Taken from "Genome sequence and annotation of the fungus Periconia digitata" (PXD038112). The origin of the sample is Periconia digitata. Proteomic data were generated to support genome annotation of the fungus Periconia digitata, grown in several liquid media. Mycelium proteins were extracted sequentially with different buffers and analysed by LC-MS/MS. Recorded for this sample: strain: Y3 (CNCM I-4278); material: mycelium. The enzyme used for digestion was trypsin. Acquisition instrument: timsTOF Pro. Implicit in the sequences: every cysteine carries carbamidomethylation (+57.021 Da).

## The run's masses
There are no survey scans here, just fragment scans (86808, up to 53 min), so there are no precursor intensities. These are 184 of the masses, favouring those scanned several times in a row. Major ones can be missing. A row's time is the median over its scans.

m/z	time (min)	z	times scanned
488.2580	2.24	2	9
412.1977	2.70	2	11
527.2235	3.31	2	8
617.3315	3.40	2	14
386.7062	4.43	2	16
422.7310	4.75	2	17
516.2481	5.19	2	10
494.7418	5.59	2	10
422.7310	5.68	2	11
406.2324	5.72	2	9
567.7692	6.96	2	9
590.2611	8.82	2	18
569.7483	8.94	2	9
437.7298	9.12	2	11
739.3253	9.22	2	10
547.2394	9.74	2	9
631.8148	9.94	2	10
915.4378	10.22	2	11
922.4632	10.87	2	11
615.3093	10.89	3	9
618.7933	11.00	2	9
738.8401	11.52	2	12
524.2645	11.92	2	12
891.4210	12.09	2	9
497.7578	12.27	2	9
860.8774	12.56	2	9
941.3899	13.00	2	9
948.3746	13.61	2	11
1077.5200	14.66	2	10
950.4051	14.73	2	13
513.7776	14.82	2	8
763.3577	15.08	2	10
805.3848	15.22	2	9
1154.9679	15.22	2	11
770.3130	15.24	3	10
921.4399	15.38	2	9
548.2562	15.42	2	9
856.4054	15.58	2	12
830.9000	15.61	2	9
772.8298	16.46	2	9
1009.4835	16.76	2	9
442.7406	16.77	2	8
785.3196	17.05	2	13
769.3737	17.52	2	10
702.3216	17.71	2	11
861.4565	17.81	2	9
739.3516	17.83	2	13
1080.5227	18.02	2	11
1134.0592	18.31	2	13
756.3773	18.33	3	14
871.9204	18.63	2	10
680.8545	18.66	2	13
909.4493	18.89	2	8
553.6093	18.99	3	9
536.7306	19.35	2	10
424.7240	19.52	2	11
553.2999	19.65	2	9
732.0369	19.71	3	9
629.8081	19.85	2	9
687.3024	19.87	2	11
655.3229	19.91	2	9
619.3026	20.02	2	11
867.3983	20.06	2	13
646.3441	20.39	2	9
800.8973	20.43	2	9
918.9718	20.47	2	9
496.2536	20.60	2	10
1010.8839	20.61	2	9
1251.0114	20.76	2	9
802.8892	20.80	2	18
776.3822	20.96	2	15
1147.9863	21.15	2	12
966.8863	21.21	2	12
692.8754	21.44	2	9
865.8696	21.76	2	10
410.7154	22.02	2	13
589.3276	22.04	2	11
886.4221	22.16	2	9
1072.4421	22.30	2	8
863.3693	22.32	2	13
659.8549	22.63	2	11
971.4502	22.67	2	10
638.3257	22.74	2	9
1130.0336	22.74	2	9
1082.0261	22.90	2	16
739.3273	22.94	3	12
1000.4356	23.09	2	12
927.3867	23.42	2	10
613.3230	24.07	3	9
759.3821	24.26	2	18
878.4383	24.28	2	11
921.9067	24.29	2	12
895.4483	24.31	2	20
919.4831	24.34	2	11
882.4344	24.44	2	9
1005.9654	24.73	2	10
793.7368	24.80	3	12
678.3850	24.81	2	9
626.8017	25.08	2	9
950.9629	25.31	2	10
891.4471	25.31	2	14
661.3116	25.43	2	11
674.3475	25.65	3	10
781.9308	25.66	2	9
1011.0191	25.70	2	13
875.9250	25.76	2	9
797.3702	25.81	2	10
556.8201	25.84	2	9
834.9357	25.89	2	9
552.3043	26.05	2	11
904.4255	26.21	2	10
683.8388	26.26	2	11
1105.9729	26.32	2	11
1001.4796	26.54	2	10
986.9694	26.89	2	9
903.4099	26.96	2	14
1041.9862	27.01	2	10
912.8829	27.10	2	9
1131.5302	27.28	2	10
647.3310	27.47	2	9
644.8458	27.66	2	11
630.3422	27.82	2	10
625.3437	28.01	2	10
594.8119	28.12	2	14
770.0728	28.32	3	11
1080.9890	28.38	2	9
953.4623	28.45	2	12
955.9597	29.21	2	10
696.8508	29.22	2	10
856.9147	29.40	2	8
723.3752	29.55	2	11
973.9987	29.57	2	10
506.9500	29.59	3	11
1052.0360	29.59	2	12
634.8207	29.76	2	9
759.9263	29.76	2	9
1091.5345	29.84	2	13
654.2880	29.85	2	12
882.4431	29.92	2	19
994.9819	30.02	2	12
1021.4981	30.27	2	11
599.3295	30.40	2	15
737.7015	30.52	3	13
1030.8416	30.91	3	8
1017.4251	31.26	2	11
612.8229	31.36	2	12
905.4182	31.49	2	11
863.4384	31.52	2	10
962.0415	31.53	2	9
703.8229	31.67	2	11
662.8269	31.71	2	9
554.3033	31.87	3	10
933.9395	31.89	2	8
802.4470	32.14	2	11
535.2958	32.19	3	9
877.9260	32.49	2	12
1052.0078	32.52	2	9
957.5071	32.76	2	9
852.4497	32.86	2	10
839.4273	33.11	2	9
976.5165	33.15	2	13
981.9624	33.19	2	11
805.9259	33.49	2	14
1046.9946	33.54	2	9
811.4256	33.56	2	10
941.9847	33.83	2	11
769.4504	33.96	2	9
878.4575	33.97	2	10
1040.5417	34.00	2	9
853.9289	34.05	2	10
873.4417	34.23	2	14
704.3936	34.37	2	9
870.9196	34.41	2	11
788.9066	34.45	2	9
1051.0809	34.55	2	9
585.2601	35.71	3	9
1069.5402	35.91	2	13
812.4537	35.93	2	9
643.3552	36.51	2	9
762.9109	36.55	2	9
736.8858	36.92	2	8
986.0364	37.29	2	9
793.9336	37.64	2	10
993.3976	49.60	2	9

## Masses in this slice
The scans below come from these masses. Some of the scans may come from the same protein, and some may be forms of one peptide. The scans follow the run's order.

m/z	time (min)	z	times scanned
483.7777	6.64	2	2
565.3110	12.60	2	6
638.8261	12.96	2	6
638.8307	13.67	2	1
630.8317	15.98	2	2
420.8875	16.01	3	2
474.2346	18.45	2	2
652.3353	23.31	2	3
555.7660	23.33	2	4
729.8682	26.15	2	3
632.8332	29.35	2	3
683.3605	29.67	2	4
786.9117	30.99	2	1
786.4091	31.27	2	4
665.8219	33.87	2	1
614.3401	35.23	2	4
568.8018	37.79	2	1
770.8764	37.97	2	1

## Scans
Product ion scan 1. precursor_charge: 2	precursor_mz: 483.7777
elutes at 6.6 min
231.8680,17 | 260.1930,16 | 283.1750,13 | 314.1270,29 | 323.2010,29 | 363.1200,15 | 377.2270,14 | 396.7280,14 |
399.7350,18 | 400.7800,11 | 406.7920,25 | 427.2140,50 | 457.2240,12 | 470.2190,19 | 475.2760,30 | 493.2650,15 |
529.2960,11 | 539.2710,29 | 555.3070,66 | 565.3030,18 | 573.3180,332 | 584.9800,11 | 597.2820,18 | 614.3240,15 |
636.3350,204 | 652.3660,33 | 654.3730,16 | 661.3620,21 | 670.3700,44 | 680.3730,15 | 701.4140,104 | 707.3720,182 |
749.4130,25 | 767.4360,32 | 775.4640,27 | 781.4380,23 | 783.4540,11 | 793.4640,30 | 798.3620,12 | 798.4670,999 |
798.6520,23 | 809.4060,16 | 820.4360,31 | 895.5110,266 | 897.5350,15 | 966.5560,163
Matched peaks:
y2 260.1930
y5 573.3180
y6 701.4140
y7 798.4670
y7²⁺ 399.7350
y8 895.5110
b7 707.3720
b8 820.4360
y5-H2O 555.3070
y7-NH3 781.4380
precursor-NH3²⁺ 475.2760
precursor 966.5560
int PTDI 427.2140
Peptide call: APPKPTDIK
Confidence: very strong

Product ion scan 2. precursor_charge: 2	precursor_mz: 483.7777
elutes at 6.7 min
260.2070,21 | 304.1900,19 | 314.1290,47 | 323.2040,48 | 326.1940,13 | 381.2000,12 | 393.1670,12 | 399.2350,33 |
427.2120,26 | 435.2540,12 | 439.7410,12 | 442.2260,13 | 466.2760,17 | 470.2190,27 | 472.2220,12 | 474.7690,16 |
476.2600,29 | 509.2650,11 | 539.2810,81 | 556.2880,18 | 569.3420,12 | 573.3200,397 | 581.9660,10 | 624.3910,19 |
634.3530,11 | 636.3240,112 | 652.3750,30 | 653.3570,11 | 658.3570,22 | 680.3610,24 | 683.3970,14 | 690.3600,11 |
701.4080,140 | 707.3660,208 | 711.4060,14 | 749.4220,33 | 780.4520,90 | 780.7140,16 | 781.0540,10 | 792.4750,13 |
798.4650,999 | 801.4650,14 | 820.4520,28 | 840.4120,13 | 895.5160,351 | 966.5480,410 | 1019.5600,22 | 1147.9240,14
The same precursor as scan 1 and at about the same time. Recurring here: that scan's b7, b8, y5, y6, y7 and y8.
Matched peaks:
y5 573.3200
y6 701.4080
y7 798.4650
y8 895.5160
b7 707.3660
b8 820.4520
y5-NH3 556.2880
y6-H2O 683.3970
y7-H2O 780.4520
precursor 966.5480
int PPK 323.2040
int PTDI 427.2120
int KPTD 442.2260
int PKPTD 539.2810
Peptide call: APPKPTDIK
Confidence: very strong

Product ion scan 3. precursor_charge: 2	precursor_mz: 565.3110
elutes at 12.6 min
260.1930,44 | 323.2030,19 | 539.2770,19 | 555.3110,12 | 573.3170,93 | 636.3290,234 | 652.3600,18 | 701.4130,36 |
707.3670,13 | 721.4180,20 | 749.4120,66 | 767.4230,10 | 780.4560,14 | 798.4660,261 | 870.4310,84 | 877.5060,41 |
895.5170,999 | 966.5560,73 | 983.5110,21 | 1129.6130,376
Relative to scan 1, this peptide measures about 163.07 Da heavier. Recurring here: that scan's y2, y5, y6, y7 and y8. Moved by the same mass: that scan's b7 to 870.4310 (b8 here), b8 to 983.5110 (b9 here).
Matched peaks:
y2 260.1930
y5 573.3170
y6 701.4130
y7 798.4660
y8 895.5170
y9 966.5560
b8 870.4310
b9 983.5110
y5-H2O 555.3110
y7-H2O 780.4560
y8-H2O 877.5060
precursor 1129.6130
int PPK 323.2030
int PKPTD 539.2770
int PPKPTD 636.3290
int PKPTDI 652.3600
Peptide call: YAPPKPTDIK
Confidence: very strong

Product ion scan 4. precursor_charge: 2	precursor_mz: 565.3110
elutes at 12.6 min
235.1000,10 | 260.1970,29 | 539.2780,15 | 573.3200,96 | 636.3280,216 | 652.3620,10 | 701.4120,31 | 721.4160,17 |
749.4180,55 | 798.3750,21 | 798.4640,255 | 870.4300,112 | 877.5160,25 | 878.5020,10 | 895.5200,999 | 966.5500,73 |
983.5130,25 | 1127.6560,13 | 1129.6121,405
Same precursor as scan 3 and at about the same time. Shared peaks include scan 3's b8, b9, y2, y5, y6, y7, y8 and y9.
Matched peaks:
y2 260.1970
y5 573.3200
y6 701.4120
y7 798.4640
y8 895.5200
y9 966.5500
b8 870.4300
b9 983.5130
y8-H2O 877.5160
y8-NH3 878.5020
precursor 1129.6121
int PKPTD 539.2780
int PPKPTD 636.3280
int PKPTDI 652.3620
Peptide call: YAPPKPTDIK
Confidence: very strong

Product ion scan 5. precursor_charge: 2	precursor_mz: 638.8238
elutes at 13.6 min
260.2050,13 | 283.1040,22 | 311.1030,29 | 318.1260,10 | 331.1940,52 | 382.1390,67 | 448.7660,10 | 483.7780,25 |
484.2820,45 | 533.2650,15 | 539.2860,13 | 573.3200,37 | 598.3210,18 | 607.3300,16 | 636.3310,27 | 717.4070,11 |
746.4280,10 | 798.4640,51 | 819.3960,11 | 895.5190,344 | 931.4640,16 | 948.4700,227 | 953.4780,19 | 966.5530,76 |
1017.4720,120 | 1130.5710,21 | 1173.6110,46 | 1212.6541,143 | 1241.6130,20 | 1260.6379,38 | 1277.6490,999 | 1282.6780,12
Relative to scan 3, this peptide measures about 147.03 Da heavier. Shared peaks include scan 3's y5, y7, y8 and y9. Shifted by that mass: scan 3's b8 to 1017.4720 (b9 here).
Matched peaks:
y5 573.3200
y7 798.4640
y8 895.5190
y9 966.5530
y9²⁺ 483.7780
b2 311.1030
b3 382.1390
b9 1017.4720
a2 283.1040
int PPKPTD 636.3310
Peptide call: M[Oxidation]YAPPKPTDIK
Confidence: very strong

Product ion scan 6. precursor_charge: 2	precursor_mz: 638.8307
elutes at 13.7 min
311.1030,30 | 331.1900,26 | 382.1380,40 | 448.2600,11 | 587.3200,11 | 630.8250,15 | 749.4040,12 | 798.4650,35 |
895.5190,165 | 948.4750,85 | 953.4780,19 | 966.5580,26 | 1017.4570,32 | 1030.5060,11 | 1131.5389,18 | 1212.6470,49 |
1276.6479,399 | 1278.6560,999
The same precursor as scan 5 and at about the same time. The peaks in common include that scan's b2, b3, b9, y7, y8 and y9.
Matched peaks:
y7 798.4650
y8 895.5190
y8²⁺ 448.2600
y9 966.5580
b2 311.1030
b3 382.1380
b9 1017.4570
precursor 1276.6479
Peptide call: M[Oxidation]YAPPKPTDIK
Confidence: strong

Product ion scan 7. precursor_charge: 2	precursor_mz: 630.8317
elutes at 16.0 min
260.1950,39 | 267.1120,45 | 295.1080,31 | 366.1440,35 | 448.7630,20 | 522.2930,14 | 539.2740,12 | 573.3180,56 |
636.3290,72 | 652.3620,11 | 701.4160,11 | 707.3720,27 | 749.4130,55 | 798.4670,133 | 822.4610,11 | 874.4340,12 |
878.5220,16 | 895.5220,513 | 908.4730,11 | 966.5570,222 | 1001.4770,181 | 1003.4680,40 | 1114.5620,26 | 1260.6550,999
Relative to scan 5, this peptide measures about 15.98 Da lighter. The peaks in common include scan 5's y5, y7, y8 and y9. Moved by the same mass: that scan's b9 to 1001.4770.
Matched peaks:
y2 260.1950
y5 573.3180
y6 701.4160
y7 798.4670
y8 895.5220
y9 966.5570
b2 295.1080
b3 366.1440
b9 1001.4770
b10 1114.5620
a2 267.1120
precursor 1260.6550
int PPKPTD 636.3290
int PKPTDI 652.3620
Peptide call: MYAPPKPTDIK
Confidence: very strong

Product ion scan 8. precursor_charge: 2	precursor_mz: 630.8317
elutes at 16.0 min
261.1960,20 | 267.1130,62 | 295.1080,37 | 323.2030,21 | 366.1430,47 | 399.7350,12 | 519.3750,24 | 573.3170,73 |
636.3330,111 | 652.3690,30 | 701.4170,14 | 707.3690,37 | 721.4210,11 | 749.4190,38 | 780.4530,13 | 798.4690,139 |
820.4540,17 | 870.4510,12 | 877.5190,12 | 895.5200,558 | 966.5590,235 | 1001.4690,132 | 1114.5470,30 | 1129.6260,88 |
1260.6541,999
Same precursor as scan 7 and at about the same time. The peaks in common include scan 7's b3, b9, b10, y5, y6, y7, y8 and y9.
Matched peaks:
y5 573.3170
y6 701.4170
y7 798.4690
y7²⁺ 399.7350
y8 895.5200
y9 966.5590
y10 1129.6260
b2 295.1080
b3 366.1430
b9 1001.4690
b10 1114.5470
y7-H2O 780.4530
y8-H2O 877.5190
a2 267.1130
precursor 1260.6541
int PPK 323.2030
int PPKPTD 636.3330
Peptide call: MYAPPKPTDIK
Confidence: very strong

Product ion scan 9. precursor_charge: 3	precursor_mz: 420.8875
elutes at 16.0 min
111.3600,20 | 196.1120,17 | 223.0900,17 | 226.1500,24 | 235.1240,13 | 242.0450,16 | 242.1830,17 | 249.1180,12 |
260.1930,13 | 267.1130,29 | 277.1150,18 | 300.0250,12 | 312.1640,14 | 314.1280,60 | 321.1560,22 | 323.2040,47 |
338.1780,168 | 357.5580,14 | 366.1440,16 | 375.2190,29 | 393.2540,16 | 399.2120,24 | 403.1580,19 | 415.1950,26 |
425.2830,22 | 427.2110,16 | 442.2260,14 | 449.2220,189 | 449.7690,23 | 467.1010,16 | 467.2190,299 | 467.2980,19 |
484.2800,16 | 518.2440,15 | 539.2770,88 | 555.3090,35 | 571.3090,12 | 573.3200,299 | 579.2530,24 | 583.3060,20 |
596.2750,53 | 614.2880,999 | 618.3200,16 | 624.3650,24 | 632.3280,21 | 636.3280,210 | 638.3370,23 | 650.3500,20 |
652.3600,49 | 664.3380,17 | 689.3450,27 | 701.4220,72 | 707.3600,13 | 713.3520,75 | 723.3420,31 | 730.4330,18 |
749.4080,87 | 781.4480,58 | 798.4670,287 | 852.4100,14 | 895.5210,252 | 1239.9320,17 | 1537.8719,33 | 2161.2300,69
The same neutral mass as scan 7, in a different charge state and at about the same time. Recurring here: scan 7's b3, y2, y5, y6, y7 and y8.
Matched peaks:
y2 260.1930
y3 375.2190
y5 573.3200
y6 701.4220
y7 798.4670
y8 895.5210
b3 366.1440
y2-H2O 242.1830
y5-H2O 555.3090
y7-NH3 781.4480
a2 267.1130
int PPK 323.2040
int KPTD 442.2260
int PKPTD 539.2770
int PPKPTD 636.3280
int PKPTDI 652.3600
Peptide call: MYAPPKPTDIK
Confidence: very strong

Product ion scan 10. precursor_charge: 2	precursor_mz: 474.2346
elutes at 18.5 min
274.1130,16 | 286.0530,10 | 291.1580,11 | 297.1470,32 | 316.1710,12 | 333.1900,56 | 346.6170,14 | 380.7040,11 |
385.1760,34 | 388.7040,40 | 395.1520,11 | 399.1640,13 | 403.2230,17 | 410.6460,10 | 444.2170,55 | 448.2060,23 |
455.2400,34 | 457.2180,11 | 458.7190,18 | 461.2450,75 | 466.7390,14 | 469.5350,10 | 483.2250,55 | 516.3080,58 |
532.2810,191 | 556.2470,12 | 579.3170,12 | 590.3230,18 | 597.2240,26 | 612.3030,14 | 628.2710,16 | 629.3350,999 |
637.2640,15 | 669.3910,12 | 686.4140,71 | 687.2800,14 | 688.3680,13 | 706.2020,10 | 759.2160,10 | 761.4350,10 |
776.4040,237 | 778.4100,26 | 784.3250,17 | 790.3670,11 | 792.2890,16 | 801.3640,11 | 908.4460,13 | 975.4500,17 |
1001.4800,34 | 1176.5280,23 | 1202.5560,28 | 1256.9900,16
Matched peaks:
y2 333.1900
y3 461.2450
y4 532.2810
y5 629.3350
y6 776.4040
y6²⁺ 388.7040
b7 801.3640
y3-NH3 444.2170
y5-NH3 612.3030
b4-NH3 399.1640
b7-NH3 784.3250
Peptide call: GNFPAQWK
Confidence: very strong

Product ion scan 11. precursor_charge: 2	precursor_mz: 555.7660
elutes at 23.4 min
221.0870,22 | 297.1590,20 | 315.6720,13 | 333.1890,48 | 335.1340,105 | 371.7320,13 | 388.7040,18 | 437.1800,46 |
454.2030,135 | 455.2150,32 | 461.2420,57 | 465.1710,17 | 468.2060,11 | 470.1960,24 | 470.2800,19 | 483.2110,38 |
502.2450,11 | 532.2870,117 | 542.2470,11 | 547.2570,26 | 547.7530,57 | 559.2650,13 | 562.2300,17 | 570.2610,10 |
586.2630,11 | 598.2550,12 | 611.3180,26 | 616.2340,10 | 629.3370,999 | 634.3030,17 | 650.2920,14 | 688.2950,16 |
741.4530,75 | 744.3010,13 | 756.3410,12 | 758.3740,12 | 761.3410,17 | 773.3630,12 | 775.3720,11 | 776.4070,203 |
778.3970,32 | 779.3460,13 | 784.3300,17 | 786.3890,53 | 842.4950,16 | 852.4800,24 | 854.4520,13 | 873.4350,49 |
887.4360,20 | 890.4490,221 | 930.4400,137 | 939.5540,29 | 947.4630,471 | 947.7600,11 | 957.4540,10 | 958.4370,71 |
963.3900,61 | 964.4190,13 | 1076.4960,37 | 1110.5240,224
Relative to scan 10, this peptide measures about 163.06 Da heavier. Recurring here: that scan's y2, y3, y4, y5, y6 and y6²⁺. Moved by the same mass: that scan's b7 to 964.4190 (b8 here).
Matched peaks:
y2 333.1890
y3 461.2420
y4 532.2870
y5 629.3370
y6 776.4070
y6²⁺ 388.7040
y7 890.4490
y8 947.4630
b2 221.0870
b3 335.1340
b6 650.2920
b8 964.4190
y7-NH3 873.4350
y8-NH3 930.4400
b4-NH3 465.1710
b5-NH3 562.2300
precursor-NH3²⁺ 547.2570
precursor 1110.5240
Peptide call: YGNFPAQWK
Confidence: very strong

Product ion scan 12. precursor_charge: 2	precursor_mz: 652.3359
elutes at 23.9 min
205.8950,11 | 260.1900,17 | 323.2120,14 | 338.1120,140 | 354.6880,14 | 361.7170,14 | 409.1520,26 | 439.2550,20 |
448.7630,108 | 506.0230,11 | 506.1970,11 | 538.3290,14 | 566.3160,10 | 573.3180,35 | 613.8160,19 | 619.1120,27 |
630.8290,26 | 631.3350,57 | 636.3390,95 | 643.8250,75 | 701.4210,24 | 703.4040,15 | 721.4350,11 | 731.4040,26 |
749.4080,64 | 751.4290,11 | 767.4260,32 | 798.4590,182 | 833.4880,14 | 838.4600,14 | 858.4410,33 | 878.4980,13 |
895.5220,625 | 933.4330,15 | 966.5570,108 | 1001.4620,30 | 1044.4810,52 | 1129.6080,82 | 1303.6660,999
Relative to scan 7, the neutral mass is about 43.01 Da heavier. The peaks in common include that scan's y2, y5, y6, y7, y8 and y9. Moved by the same mass: that scan's b2 to 338.1120, b3 to 409.1520, b9 to 1044.4810.
Matched peaks:
y2 260.1900
y5 573.3180
y6 701.4210
y7 798.4590
y8 895.5220
y9 966.5570
y10 1129.6080
b2 338.1120
b3 409.1520
b4 506.1970
b9 1044.4810
y8-NH3 878.4980
y8-H2O²⁺ 439.2550
precursor-NH3²⁺ 643.8250
precursor 1303.6660
Peptide call: [Carbamyl]-MYAPPKPTDIK
Confidence: moderate

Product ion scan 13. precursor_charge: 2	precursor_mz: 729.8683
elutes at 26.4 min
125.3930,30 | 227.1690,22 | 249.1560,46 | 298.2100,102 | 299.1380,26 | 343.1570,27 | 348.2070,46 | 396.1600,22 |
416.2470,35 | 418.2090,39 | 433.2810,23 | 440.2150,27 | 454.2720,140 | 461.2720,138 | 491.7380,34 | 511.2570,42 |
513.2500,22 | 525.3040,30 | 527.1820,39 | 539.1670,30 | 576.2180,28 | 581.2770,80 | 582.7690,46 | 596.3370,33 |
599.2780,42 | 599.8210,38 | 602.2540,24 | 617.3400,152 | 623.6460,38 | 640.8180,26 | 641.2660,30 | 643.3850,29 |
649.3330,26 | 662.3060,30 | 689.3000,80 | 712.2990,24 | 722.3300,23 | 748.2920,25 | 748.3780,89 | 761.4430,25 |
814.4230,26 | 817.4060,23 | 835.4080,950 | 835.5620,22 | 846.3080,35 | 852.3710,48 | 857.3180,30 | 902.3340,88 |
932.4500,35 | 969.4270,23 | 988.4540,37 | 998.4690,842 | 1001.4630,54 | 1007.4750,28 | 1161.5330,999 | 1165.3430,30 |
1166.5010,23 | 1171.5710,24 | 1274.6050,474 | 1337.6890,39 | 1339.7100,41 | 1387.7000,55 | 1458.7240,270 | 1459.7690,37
Matched peaks:
y4 454.2720
y5 617.3400
y6 748.3780
y7 835.4080
y7²⁺ 418.2090
y8 998.4690
y9 1161.5330
y9²⁺ 581.2770
y10 1274.6050
y11 1387.7000
b3 298.2100
b4 461.2720
y7-H2O 817.4060
a4 433.2810
int IYY 440.2150
Peptide call: AIIYYSMYGHIK
Confidence: very strong

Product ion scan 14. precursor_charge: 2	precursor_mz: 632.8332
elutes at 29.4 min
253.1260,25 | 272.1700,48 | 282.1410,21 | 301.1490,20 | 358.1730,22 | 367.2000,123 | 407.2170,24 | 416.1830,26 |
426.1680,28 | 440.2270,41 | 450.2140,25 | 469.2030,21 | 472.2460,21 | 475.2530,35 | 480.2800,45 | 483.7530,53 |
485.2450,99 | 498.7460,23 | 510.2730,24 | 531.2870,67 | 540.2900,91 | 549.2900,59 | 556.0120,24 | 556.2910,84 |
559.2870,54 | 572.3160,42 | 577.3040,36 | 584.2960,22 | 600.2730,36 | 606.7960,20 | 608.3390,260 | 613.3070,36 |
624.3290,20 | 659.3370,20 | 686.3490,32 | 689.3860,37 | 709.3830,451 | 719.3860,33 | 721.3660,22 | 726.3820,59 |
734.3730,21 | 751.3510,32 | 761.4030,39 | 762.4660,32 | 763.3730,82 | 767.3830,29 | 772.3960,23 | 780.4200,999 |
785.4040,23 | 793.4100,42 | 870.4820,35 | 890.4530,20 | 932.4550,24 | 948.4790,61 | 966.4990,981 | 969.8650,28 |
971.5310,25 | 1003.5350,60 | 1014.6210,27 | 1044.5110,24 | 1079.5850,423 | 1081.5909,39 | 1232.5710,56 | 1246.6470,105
Matched peaks:
y3 367.2000
y4 480.2800
y6 608.3390
y7 709.3830
y8 780.4200
y9 966.4990
y9²⁺ 483.7530
y10 1079.5850
y10²⁺ 540.2900
b4 485.2450
b5 556.2910
y9-H2O 948.4790
y10-H2O²⁺ 531.2870
b3-NH3 282.1410
b8-H2O 767.3830
b10-NH3 1044.5110
precursor-NH3²⁺ 624.3290
int ATGA 301.1490
Peptide call: GQLWATGALYGK
Confidence: very strong

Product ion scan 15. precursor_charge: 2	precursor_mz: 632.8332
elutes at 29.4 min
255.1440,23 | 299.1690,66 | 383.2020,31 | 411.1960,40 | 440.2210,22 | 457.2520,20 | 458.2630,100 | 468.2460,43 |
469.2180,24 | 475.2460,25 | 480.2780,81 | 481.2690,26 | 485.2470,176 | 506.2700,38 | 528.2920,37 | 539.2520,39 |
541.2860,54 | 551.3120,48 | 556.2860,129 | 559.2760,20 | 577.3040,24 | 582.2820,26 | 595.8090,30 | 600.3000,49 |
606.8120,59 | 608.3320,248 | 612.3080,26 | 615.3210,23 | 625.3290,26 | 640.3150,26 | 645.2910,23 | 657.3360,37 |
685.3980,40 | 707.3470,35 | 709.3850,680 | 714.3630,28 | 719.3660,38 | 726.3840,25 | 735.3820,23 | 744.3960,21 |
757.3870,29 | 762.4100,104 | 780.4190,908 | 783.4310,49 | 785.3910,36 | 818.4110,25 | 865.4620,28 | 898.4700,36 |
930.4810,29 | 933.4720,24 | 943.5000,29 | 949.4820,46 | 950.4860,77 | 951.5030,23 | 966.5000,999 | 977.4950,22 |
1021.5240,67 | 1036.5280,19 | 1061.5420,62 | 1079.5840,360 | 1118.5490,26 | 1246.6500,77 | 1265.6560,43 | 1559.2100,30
The same precursor as scan 14 and at about the same time. Shared peaks include scan 14's b4, b5, y4, y6, y7, y8, y9 and y10.
Matched peaks:
y4 480.2780
y5 551.3120
y6 608.3320
y7 709.3850
y8 780.4190
y9 966.5000
y10 1079.5840
b3 299.1690
b4 485.2470
b5 556.2860
b6 657.3360
b7 714.3630
b8 785.3910
b9 898.4700
b10 1061.5420
b11 1118.5490
y8-H2O 762.4100
y9-NH3 949.4820
y9-NH3²⁺ 475.2460
y11-NH3²⁺ 595.8090
b5-NH3 539.2520
b6-NH3 640.3150
a4 457.2520
a5 528.2920
Peptide call: GQLWATGALYGK
Confidence: very strong

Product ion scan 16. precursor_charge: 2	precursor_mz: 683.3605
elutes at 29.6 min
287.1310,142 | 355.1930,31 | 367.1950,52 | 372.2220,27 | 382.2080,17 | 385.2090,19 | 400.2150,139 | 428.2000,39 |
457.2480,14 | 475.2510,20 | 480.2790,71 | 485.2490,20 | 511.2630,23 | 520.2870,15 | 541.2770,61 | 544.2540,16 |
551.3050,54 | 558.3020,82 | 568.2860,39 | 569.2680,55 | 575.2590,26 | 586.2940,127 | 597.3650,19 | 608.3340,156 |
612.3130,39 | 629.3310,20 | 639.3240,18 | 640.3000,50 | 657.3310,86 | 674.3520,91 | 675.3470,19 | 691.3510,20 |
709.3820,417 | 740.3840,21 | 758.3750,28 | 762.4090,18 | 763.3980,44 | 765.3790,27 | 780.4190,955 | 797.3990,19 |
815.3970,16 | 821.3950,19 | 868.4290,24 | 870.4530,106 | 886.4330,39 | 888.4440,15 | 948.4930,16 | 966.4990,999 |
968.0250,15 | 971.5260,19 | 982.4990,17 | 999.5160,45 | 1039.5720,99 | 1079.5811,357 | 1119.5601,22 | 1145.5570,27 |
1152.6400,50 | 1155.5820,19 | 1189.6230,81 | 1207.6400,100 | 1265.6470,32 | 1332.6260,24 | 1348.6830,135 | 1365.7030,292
Compared with scan 14, the neutral mass is about 101.05 Da heavier. The peaks in common include scan 14's y3, y4, y6, y7, y8, y9 and y10. Moved by the same mass: scan 14's b4 to 586.2940 (b5 here), b5 to 657.3310 (b6 here).
Matched peaks:
y3 367.1950
y4 480.2790
y6 608.3340
y7 709.3820
y7²⁺ 355.1930
y8 780.4190
y9 966.4990
y10 1079.5811
y11 1207.6400
b3 287.1310
b4 400.2150
b5 586.2940
b6 657.3310
b7 758.3750
b8 815.3970
b9 886.4330
b10 999.5160
y8-H2O 762.4090
y8-NH3 763.3980
y9-H2O 948.4930
y11-H2O 1189.6230
b4-H2O 382.2080
b5-H2O 568.2860
b5-NH3 569.2680
b6-H2O 639.3240
b6-NH3 640.3000
b9-H2O 868.4290
b10-NH3 982.4990
b11-NH3 1145.5570
a4 372.2220
a5 558.3020
a6 629.3310
a10 971.5260
precursor-H2O²⁺ 674.3520
precursor 1365.7030
int GQLW 485.2490
Peptide call: TGQLWATGALYGK
Confidence: very strong

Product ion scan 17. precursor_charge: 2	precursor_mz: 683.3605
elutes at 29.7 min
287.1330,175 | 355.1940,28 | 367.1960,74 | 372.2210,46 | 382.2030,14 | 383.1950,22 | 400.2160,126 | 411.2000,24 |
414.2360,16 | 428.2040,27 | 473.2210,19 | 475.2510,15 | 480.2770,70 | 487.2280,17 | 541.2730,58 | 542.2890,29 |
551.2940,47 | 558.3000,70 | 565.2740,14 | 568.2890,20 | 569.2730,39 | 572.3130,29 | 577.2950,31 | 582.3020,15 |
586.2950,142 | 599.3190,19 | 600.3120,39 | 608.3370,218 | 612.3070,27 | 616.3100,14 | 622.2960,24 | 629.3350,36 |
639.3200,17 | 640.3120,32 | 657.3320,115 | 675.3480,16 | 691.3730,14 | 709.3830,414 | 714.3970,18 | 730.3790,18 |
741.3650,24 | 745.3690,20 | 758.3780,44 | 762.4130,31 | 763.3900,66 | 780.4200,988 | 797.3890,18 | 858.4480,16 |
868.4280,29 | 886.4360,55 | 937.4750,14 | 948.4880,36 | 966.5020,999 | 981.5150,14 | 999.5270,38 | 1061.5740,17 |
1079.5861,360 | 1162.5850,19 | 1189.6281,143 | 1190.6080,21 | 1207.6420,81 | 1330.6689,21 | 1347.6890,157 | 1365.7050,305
Same precursor as scan 16 and at about the same time. Shared peaks include that scan's y4, y6, y7, y7²⁺, y8, y9, y10 and y11.
Matched peaks:
y3 367.1960
y4 480.2770
y6 608.3370
y7 709.3830
y7²⁺ 355.1940
y8 780.4200
y9 966.5020
y10 1079.5861
y11 1207.6420
b3 287.1330
b4 400.2160
b5 586.2950
b6 657.3320
b7 758.3780
b9 886.4360
b10 999.5270
b11 1162.5850
y7-H2O 691.3730
y8-H2O 762.4130
y8-NH3 763.3900
y9-H2O 948.4880
y10-H2O 1061.5740
y11-H2O 1189.6281
y11-NH3 1190.6080
b4-H2O 382.2030
b4-NH3 383.1950
b5-H2O 568.2890
b5-NH3 569.2730
b6-H2O 639.3200
b6-NH3 640.3120
b8-H2O 797.3890
b9-H2O 868.4280
b10-H2O 981.5150
a4 372.2210
a5 558.3000
a6 629.3350
a7 730.3790
a9 858.4480
precursor 1365.7050
Peptide call: TGQLWATGALYGK
Confidence: very strong

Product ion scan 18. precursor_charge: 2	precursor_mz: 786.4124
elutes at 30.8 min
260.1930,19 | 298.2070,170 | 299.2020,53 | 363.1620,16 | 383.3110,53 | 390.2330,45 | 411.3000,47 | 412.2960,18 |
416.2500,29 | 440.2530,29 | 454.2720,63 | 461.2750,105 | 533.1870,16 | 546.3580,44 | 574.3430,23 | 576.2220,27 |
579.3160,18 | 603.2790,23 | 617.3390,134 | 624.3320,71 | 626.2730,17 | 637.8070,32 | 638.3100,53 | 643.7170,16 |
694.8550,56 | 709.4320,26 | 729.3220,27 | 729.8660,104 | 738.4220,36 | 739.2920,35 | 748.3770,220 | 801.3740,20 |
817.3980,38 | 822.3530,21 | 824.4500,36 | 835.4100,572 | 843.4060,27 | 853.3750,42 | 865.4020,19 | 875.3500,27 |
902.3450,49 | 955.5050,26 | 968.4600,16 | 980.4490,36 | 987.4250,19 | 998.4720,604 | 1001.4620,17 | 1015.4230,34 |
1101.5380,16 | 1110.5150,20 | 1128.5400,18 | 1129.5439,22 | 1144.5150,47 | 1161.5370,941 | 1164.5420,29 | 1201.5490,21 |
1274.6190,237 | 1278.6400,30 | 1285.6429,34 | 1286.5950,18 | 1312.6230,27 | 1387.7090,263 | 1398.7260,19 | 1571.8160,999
Relative to scan 13, this peptide measures about 113.09 Da heavier. Shared peaks include that scan's y4, y5, y6, y7, y8, y9, y10 and y11. Shifted by that mass, divided by the ion's charge: scan 13's b3 to 411.3000 (b4 here), y9²⁺ to 637.8070 (y10²⁺ here).
Matched peaks:
y2 260.1930
y4 454.2720
y5 617.3390
y6 748.3770
y7 835.4100
y8 998.4720
y9 1161.5370
y10 1274.6190
y10²⁺ 637.8070
y11 1387.7090
y12²⁺ 729.8660
b3 298.2070
b4 411.3000
b7 824.4500
b8 955.5050
b11 1312.6230
y7-H2O 817.3980
y8-H2O 980.4490
y9-NH3 1144.5150
precursor 1571.8160
int AIIY 461.2750
Peptide call: IAIIYYSMYGHIK
Confidence: very strong

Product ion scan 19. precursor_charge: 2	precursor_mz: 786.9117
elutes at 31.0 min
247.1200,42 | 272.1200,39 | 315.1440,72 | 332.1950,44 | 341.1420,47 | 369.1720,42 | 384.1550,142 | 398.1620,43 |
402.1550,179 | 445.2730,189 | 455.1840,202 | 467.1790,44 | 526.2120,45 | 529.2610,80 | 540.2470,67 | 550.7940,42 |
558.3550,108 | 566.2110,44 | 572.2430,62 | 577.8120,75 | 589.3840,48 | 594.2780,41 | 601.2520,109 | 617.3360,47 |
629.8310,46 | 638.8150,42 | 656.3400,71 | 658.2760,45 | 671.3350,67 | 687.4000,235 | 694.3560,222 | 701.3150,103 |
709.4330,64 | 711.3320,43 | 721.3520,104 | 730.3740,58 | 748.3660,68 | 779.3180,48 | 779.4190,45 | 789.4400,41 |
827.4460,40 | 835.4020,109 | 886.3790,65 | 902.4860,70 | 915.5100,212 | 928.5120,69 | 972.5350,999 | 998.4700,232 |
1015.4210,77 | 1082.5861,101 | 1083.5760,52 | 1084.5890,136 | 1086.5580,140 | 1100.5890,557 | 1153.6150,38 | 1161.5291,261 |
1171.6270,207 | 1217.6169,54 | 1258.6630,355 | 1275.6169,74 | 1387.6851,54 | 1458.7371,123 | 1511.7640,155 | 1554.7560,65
Matched peaks:
y5 617.3360
y6 748.3660
y7 835.4020
y8 998.4700
y9 1161.5291
y11 1387.6851
y11²⁺ 694.3560
y12 1458.7371
y12-NH3²⁺ 721.3520
Peptide call: IAIIYYSMYGHIK isolated at M+1
Confidence: very strong

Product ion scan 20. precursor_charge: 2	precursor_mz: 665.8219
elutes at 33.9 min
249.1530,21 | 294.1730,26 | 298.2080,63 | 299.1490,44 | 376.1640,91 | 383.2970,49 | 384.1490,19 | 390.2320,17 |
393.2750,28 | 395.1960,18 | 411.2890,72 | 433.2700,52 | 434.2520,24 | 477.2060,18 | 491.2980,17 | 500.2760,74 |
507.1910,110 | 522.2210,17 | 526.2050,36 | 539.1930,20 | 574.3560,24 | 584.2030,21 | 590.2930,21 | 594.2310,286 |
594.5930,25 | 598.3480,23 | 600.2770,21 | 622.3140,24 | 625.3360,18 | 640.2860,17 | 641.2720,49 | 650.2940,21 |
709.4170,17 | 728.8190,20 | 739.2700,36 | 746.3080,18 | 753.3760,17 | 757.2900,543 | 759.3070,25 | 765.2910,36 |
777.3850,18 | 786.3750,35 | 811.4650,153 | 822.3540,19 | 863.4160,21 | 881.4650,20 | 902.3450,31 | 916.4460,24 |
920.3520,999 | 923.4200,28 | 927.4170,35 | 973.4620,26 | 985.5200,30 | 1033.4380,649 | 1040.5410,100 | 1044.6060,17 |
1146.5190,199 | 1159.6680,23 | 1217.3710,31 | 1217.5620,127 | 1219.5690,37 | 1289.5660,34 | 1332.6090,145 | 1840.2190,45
Compared with scan 18, the neutral mass is about 241.18 Da lighter. The peaks in common include that scan's b3 and b4. Moved by the same mass: that scan's y5 to 376.1640 (y3 here), y6 to 507.1910 (y4 here), y7 to 594.2310 (y5 here), y8 to 757.2900 (y6 here), y9 to 920.3520 (y7 here).
Matched peaks:
y3 376.1640
y4 507.1910
y5 594.2310
y6 757.2900
y7 920.3520
y8 1033.4380
y9 1146.5190
y10 1217.5620
b3 298.2080
b4 411.2890
b5 574.3560
y6-H2O 739.2700
y7-H2O 902.3450
y10-H2O²⁺ 600.2770
a4 383.2970
Peptide call: IAIIYYSMYGH
Confidence: very strong

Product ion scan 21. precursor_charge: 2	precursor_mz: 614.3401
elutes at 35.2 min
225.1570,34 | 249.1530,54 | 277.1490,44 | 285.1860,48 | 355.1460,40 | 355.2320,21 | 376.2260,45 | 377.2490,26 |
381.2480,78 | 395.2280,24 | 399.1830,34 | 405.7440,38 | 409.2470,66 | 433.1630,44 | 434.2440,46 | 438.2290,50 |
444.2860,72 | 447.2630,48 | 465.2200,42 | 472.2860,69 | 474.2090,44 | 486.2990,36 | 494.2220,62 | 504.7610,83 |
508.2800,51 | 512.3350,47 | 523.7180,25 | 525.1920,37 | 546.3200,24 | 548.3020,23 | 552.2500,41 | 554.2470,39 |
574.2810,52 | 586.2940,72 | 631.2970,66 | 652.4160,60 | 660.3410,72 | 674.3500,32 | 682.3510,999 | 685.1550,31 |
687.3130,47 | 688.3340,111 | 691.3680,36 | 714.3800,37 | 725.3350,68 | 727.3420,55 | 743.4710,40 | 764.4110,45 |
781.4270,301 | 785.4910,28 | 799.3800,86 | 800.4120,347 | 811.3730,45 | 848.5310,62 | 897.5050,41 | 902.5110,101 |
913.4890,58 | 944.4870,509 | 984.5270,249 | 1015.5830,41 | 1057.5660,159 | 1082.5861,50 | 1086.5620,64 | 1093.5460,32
Matched peaks:
y4 438.2290
y6 682.3510
y7 781.4270
y8 944.4870
y9 1057.5660
b4 447.2630
b5 546.3200
y7-NH3 764.4110
Peptide call: GILYVPFGYAK
Confidence: very strong

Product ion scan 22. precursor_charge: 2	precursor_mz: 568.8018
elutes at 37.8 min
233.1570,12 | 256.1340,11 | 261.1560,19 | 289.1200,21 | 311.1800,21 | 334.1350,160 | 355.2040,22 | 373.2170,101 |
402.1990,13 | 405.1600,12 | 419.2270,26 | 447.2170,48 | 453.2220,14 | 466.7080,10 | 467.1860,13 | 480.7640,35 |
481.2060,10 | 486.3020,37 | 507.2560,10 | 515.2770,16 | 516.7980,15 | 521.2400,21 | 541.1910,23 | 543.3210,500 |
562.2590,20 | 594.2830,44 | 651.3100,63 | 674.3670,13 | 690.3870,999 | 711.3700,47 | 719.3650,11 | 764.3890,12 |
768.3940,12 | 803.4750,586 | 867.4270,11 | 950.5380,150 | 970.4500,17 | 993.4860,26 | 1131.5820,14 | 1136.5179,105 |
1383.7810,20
Matched peaks:
y3 373.2170
y4 486.3020
y5 543.3210
y6 690.3870
y7 803.4750
y8 950.5380
b3 334.1350
b4 447.2170
b5 594.2830
b6 651.3100
b7 764.3890
y3-H2O 355.2040
a4 419.2270
int FL 261.1560
Peptide call: DAFLFGIPTR
Confidence: very strong

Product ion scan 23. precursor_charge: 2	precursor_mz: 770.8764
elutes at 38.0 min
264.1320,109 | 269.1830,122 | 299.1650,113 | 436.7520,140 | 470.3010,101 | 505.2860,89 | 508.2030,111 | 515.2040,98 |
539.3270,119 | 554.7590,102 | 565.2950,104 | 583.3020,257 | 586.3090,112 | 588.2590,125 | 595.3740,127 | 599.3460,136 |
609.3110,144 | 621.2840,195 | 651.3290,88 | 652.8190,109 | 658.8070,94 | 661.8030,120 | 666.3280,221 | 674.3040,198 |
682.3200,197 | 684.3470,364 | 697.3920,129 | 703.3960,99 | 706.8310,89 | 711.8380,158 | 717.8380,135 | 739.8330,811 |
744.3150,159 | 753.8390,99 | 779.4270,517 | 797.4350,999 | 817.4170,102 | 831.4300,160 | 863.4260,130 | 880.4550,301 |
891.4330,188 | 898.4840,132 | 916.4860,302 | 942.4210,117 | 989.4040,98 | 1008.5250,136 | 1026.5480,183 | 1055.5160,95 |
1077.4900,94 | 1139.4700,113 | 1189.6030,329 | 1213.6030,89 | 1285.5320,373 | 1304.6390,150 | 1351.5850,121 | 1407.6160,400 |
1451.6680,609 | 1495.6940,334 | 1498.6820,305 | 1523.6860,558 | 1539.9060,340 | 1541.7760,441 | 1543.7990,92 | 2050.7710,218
Matched peaks:
y4 515.2040
y6 744.3150
b6 583.3020
b7 684.3470
b8 797.4350
b9 898.4840
b10 1026.5480
b11 1189.6030
b12 1304.6390
b6-H2O 565.2950
b8-H2O 779.4270
b9-H2O 880.4550
b10-H2O 1008.5250
int TQYD 508.2030
Peptide call: VLSDPATLTQYDAF
Confidence: very strong

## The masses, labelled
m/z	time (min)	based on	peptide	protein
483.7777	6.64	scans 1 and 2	APPKPTDIK	Flavodoxin-like domain-containing protein (A0A9W4U8N4)
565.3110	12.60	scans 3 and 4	YAPPKPTDIK	Flavodoxin-like domain-containing protein (A0A9W4U8N4)
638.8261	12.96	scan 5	M[Oxidation]YAPPKPTDIK	Flavodoxin-like domain-containing protein (A0A9W4U8N4)
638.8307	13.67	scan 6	M[Oxidation]YAPPKPTDIK	Flavodoxin-like domain-containing protein (A0A9W4U8N4)
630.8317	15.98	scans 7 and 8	MYAPPKPTDIK	Flavodoxin-like domain-containing protein (A0A9W4U8N4)
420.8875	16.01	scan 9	MYAPPKPTDIK	Flavodoxin-like domain-containing protein (A0A9W4U8N4)
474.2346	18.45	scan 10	GNFPAQWK	Flavodoxin-like domain-containing protein (A0A9W4U8N4)
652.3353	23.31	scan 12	[Carbamyl]-MYAPPKPTDIK (uncertain)	Flavodoxin-like domain-containing protein (A0A9W4U8N4), if the peptide is right
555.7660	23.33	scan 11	YGNFPAQWK	Flavodoxin-like domain-containing protein (A0A9W4U8N4)
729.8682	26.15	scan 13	AIIYYSMYGHIK	Flavodoxin-like domain-containing protein (A0A9W4U8N4)
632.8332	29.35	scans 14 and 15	GQLWATGALYGK	Flavodoxin-like domain-containing protein (A0A9W4U8N4)
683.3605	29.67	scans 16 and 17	TGQLWATGALYGK	Flavodoxin-like domain-containing protein (A0A9W4U8N4)
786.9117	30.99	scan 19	IAIIYYSMYGHIK isolated at M+1	Flavodoxin-like domain-containing protein (A0A9W4U8N4)
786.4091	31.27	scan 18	IAIIYYSMYGHIK	Flavodoxin-like domain-containing protein (A0A9W4U8N4)
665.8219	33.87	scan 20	IAIIYYSMYGH	Flavodoxin-like domain-containing protein (A0A9W4U8N4)
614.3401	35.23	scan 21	GILYVPFGYAK	Flavodoxin-like domain-containing protein (A0A9W4U8N4)
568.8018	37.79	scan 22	DAFLFGIPTR	Flavodoxin-like domain-containing protein (A0A9W4U8N4)
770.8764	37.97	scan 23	VLSDPATLTQYDAF	Flavodoxin-like domain-containing protein (A0A9W4U8N4)

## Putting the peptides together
- Scans 1, 2, 3, 4, 5, 6, 7, 8, 9, 10, 11, 13, 14, 15, 16, 17, 18, 19, 20, 21, 22 and 23: 13 peptides of Flavodoxin-like domain-containing protein (PDIGIT_LOCUS4620, A0A9W4U8N4). These scans cover residues 32-44, 78-118, 124-136 and 166-176 of its 232 residues. Scan 12 may belong here too.